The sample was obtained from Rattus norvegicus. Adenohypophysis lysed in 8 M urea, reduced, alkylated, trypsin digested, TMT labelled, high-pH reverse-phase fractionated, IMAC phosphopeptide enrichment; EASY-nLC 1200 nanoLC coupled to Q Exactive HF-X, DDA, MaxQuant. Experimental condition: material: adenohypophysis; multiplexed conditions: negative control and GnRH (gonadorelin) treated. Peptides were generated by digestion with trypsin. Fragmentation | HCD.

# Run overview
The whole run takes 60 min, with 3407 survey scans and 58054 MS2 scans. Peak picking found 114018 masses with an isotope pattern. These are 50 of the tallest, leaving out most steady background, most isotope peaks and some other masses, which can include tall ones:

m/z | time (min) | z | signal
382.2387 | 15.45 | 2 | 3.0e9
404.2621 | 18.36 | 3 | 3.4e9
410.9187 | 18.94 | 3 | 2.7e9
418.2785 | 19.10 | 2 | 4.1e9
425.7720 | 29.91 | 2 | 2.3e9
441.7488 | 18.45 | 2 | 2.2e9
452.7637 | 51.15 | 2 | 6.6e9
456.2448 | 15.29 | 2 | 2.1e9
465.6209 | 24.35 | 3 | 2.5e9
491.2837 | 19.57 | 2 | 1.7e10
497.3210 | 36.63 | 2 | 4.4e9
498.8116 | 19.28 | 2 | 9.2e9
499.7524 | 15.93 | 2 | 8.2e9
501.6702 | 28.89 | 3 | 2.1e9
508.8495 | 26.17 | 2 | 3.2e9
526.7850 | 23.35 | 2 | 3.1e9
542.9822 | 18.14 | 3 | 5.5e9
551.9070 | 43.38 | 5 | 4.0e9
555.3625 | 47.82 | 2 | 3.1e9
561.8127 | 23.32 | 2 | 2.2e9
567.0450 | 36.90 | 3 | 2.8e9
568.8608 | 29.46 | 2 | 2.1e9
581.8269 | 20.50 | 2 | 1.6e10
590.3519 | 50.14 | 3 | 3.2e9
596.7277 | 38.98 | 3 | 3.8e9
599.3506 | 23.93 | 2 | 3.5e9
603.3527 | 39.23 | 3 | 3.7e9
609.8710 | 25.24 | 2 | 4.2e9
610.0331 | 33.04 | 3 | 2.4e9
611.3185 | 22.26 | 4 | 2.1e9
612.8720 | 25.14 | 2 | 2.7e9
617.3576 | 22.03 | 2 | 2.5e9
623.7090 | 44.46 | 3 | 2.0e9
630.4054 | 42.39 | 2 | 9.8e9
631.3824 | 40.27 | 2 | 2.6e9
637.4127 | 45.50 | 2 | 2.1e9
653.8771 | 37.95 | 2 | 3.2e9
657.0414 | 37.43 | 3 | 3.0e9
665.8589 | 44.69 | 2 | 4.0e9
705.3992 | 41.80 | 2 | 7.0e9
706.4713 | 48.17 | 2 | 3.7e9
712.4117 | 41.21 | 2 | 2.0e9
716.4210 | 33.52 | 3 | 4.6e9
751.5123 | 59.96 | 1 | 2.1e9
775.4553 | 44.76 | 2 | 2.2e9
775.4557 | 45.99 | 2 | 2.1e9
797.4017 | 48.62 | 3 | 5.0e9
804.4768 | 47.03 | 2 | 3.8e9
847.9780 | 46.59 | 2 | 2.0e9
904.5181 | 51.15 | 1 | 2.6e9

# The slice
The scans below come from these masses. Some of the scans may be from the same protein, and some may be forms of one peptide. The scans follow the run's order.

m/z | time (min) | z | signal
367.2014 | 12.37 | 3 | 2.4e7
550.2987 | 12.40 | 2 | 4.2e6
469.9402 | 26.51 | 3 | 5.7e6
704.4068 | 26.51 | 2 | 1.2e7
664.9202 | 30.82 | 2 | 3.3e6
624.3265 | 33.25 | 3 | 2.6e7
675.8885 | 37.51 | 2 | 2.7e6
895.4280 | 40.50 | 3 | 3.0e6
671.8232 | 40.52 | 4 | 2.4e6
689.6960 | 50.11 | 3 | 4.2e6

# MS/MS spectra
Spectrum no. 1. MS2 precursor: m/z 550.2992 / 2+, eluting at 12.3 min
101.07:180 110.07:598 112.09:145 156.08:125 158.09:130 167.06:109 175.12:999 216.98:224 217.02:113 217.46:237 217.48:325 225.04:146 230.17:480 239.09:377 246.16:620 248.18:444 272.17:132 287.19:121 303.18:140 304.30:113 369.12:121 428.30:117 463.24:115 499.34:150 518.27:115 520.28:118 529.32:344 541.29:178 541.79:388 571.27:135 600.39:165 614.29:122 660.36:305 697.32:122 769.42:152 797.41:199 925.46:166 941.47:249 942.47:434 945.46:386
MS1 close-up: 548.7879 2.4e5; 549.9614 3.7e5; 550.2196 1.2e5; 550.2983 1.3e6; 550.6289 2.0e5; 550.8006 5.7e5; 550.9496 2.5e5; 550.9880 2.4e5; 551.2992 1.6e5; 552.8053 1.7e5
Possible identities:
1. (tmt)-GIEMHQR 0.95
Matched peaks: 101.07 (immonium Q); 110.07 (immonium H); 112.09 (immonium R-17); 158.09 (y1-17); 175.12 (y1); 230.17 (whole tag); 287.19 (b1); 303.18 (y2); 463.24 (b6^2+); 529.32 (b3); 541.29 (prec-18^2+); 541.79 (prec-17^2+); 571.27 (y4); 660.36 (b4); 769.42 (a5); 797.41 (b5)

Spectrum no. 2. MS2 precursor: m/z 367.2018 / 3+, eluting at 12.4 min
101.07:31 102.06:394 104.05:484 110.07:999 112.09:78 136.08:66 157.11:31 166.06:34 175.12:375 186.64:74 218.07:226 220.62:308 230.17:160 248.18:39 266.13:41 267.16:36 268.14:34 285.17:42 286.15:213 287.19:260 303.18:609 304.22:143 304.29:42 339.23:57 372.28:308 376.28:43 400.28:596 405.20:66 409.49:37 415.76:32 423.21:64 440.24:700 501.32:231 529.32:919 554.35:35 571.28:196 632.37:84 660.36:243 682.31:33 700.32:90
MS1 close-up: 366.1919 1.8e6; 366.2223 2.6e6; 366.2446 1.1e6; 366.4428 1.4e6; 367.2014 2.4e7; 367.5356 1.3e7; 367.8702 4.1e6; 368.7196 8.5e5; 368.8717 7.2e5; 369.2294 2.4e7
The same neutral mass as scan 1, in a different charge state and at about the same time. The peaks in common include that scan's b1, b3, b4, y1, y2 and y4.
Possible identities:
1. (tmt)-GIEMHQR 0.99
Matched peaks: 101.07 (immonium Q); 102.06 (immonium E); 104.05 (immonium M); 110.07 (immonium H); 112.09 (immonium R-17); 157.11 (y1-18); 175.12 (y1); 220.62 (y3^2+); 230.17 (whole tag); 266.13 (int HQ); 285.17 (y2-18); 286.15 (y2-17); 287.19 (b1); 303.18 (y2); 372.28 (a2); 400.28 (b2); 423.21 (y3-17); 440.24 (y3); 501.32 (a3); 529.32 (b3); 571.28 (y4); 632.37 (a4); 660.36 (b4); 682.31 (y5-18); 700.32 (y5)

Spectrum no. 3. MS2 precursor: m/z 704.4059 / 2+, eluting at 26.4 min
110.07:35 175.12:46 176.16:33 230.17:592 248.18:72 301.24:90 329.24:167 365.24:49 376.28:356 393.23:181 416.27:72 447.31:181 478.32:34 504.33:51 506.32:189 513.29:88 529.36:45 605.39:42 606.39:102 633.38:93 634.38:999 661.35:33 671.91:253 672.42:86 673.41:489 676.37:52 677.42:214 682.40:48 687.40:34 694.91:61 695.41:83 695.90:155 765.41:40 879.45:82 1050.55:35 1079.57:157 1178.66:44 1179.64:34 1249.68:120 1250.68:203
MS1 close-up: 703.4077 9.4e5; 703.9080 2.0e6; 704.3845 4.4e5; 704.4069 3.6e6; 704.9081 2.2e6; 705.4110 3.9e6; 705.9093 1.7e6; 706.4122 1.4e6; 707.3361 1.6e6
Possible identities:
1. (tmt)-VSLNC(cam)TQK(tmt) 0.99
Matched peaks: 230.17 (whole tag); 301.24 (a1); 329.24 (b1); 376.28 (y1); 416.27 (b2); 504.33 (y2); 529.36 (b3); 605.39 (y3); 695.90 (prec-17^2+); 765.41 (y4); 879.45 (y5); 1079.57 (y7)

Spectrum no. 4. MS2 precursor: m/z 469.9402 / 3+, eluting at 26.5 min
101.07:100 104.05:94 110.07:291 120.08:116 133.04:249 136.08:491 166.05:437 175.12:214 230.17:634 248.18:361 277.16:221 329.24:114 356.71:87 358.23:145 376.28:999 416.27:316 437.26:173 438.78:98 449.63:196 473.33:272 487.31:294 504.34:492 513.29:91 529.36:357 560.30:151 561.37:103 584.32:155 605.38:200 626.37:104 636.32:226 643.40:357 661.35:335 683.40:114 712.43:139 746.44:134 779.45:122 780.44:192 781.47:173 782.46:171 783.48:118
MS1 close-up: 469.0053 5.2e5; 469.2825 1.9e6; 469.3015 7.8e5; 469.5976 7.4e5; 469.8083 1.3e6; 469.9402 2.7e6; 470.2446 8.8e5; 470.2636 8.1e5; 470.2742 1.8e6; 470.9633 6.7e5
The same neutral mass as scan 3, in a different charge state and at about the same time. Shared peaks include scan 3's b1, b2, b3, y1, y2 and y3.
Possible identities:
1. (tmt)-VSLNC(cam)TQK(tmt) 0.99
Matched peaks: 101.07 (immonium Q); 133.04 (immonium C(cam)); 230.17 (whole tag); 329.24 (b1); 376.28 (y1); 416.27 (b2); 487.31 (y2-17); 504.34 (y2); 529.36 (b3); 605.38 (y3); 626.37 (b4-17); 643.40 (b4)

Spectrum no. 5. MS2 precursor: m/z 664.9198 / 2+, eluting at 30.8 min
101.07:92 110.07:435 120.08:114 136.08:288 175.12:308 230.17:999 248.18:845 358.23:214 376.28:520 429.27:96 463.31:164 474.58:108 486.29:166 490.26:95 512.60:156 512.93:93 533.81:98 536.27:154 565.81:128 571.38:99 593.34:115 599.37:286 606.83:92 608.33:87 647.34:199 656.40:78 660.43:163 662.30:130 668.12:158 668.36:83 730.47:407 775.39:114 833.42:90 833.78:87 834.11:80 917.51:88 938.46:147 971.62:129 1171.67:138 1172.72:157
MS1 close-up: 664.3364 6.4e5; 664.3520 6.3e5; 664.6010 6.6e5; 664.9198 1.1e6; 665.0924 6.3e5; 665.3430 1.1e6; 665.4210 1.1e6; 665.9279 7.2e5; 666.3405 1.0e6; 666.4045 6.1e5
Possible identities:
1. (tmt)-QAGLPAVSK(tmt) 0.99
Matched peaks: 101.07 (immonium Q); 230.17 (whole tag); 358.23 (b1); 376.28 (y1); 429.27 (b2); 463.31 (y2); 486.29 (b3); 571.38 (a4); 599.37 (b4); 656.40 (prec-17^2+); 730.47 (y5); 971.62 (y8)

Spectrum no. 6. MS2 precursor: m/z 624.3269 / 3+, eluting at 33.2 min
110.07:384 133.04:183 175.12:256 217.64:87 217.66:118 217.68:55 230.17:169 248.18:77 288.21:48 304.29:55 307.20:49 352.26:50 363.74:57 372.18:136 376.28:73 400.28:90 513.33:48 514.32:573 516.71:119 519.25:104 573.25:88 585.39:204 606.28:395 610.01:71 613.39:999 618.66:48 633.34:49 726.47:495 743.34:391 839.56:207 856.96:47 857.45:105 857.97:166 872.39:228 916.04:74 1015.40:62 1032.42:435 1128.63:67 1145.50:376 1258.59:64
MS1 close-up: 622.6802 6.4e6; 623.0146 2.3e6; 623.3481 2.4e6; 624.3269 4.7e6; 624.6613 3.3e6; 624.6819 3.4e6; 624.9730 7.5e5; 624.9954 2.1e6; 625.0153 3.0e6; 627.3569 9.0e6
Possible identities:
1. (tmt)-GINVILC(cam)EHSNTER 0.99
Matched peaks: 110.07 (immonium H); 133.04 (immonium C(cam)); 175.12 (y1); 230.17 (whole tag); 372.18 (y6^2+); 400.28 (b2); 514.32 (b3); 516.71 (y8^2+); 519.25 (y4); 573.25 (y9^2+); 585.39 (a4); 606.28 (y5); 613.39 (b4); 726.47 (b5); 743.34 (y6); 839.56 (b6); 872.39 (y7); 1015.40 (y8-17); 1032.42 (y8); 1128.63 (b8); 1145.50 (y9); 1258.59 (y10)

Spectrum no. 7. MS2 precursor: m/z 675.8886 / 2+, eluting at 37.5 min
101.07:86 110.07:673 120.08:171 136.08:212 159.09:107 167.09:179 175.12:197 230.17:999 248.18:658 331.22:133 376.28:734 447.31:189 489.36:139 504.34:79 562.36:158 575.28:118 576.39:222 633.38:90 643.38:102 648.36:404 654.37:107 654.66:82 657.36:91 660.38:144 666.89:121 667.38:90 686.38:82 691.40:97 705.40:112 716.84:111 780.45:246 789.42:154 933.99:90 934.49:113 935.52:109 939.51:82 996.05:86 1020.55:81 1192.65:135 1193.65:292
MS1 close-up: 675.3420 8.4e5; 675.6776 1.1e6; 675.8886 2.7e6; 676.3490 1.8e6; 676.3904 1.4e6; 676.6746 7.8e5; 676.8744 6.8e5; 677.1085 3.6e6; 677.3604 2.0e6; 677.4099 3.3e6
Possible identities:
1. (tmt)-TSLEEWK(tmt) 0.98
Matched peaks: 159.09 (immonium W); 230.17 (whole tag); 331.22 (b1); 376.28 (y1); 562.36 (y2); 660.38 (b4); 666.89 (prec-18^2+); 667.38 (prec-17^2+); 691.40 (y3); 789.42 (b5); 1020.55 (y6)

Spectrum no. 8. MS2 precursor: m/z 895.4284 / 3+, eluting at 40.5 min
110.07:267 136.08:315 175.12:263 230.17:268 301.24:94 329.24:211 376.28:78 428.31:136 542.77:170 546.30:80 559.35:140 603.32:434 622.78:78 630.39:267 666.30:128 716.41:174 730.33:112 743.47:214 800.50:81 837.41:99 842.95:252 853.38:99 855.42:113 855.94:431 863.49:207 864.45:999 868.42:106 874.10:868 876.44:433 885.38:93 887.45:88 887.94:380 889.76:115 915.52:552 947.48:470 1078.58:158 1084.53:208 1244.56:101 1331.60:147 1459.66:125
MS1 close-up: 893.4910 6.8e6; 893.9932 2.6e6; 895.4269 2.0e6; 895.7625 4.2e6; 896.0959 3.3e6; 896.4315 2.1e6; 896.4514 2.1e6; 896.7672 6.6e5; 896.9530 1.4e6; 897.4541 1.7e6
Possible identities:
1. (tmt)-VVMALGDYM(ox)GASC(cam)HAC(cam)IGGTNVR 0.99
Matched peaks: 110.07 (immonium H); 136.08 (immonium Y); 175.12 (y1); 230.17 (whole tag); 301.24 (a1); 329.24 (b1); 428.31 (b2); 542.77 (y10^2+); 546.30 (y5); 559.35 (b3); 603.32 (y6); 630.39 (b4); 666.30 (y12^2+); 716.41 (y7); 730.33 (y14^2+); 743.47 (b5); 800.50 (b6); 853.38 (y16-64^2+); 876.44 (y8); 885.38 (y16^2+); 889.76 (prec-17^3+); 915.52 (b7); 947.48 (y9); 1078.58 (b8); 1084.53 (y10); 1244.56 (y11); 1331.60 (y12); 1459.66 (y14)

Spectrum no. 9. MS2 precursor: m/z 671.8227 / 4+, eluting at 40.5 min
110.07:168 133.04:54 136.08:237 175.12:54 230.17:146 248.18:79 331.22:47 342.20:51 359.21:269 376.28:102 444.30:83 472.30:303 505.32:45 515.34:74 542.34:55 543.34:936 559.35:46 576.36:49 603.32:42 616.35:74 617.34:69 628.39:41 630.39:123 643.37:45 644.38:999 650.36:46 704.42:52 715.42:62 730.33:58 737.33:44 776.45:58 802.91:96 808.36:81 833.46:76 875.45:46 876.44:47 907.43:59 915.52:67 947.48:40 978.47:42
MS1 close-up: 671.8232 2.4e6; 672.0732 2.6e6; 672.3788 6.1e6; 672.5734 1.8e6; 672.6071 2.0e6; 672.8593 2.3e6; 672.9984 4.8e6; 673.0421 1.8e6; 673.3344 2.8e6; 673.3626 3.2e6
Same neutral mass as scan 8, at another charge and at about the same time. The peaks in common include that scan's b3, b4, b7, y1, y6, y8, y9 and y14^2+.
Possible identities:
1. (tmt)-VVMALGDYM(ox)GASC(cam)HAC(cam)IGGTNVR 0.90
Matched peaks: 110.07 (immonium H); 133.04 (immonium C(cam)); 136.08 (immonium Y); 175.12 (y1); 230.17 (whole tag); 559.35 (b3); 603.32 (y6); 630.39 (b4); 730.33 (y14^2+); 876.44 (y8); 915.52 (b7); 947.48 (y9)

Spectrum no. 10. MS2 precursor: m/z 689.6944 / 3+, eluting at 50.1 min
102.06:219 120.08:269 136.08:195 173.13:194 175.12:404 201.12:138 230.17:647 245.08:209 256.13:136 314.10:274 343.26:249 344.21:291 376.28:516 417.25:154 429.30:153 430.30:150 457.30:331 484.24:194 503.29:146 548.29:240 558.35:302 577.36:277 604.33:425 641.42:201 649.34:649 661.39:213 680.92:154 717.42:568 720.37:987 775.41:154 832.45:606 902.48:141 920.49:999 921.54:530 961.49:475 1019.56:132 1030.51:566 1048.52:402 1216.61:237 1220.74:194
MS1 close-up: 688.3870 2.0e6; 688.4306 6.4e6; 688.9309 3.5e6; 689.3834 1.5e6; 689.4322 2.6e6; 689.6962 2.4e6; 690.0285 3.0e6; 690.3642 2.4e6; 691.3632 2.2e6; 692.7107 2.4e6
Possible identities:
1. (tmt)-LC(cam)TLDESVSLATMIER 0.99
Matched peaks: 102.06 (immonium E); 173.13 (int SL-28); 175.12 (y1); 201.12 (int SL); 230.17 (whole tag); 245.08 (int DE); 343.26 (b1); 417.25 (y3); 503.29 (b2); 548.29 (y4); 604.33 (b3); 649.34 (y5); 717.42 (b4); 720.37 (y6); 832.45 (b5); 902.48 (y8-18); 920.49 (y8); 961.49 (b6); 1019.56 (y9); 1030.51 (b7-18); 1048.52 (b7); 1216.61 (b9-18)

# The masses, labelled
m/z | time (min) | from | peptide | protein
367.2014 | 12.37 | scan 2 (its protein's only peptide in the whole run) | (tmt)-GIEMHQR | Ei24 (rests on one peptide)
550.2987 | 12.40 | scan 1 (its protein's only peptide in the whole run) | (tmt)-GIEMHQR | Ei24 (rests on one peptide)
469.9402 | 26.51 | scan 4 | (tmt)-VSLNC(cam)TQK(tmt) | Nif3l1
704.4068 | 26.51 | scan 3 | (tmt)-VSLNC(cam)TQK(tmt) | Nif3l1
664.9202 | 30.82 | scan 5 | (tmt)-QAGLPAVSK(tmt) | Tcaf2c
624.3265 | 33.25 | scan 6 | (tmt)-GINVILC(cam)EHSNTER | Nif3l1
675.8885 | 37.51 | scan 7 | (tmt)-TSLEEWK(tmt) | Tcaf2c
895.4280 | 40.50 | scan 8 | (tmt)-VVMALGDYM(ox)GASC(cam)HAC(cam)IGGTNVR | Eif4a1
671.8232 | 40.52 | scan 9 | (tmt)-VVMALGDYM(ox)GASC(cam)HAC(cam)IGGTNVR | Eif4a1
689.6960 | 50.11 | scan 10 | (tmt)-LC(cam)TLDESVSLATMIER | Nif3l1

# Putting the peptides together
- Scans 3, 4, 6 and 10: 3 peptides of NIF3-like protein 1 (Nif3l1, Q4V7D6). These scans cover residues 208-215, 252-267 and 330-343 of its 376 residues.
- Scans 5 and 7: 2 peptides of TRPM8 channel associated factor 2C (Tcaf2c, A0A8I6AM73). These scans cover residues 472-480 and 646-652 of its 953 residues.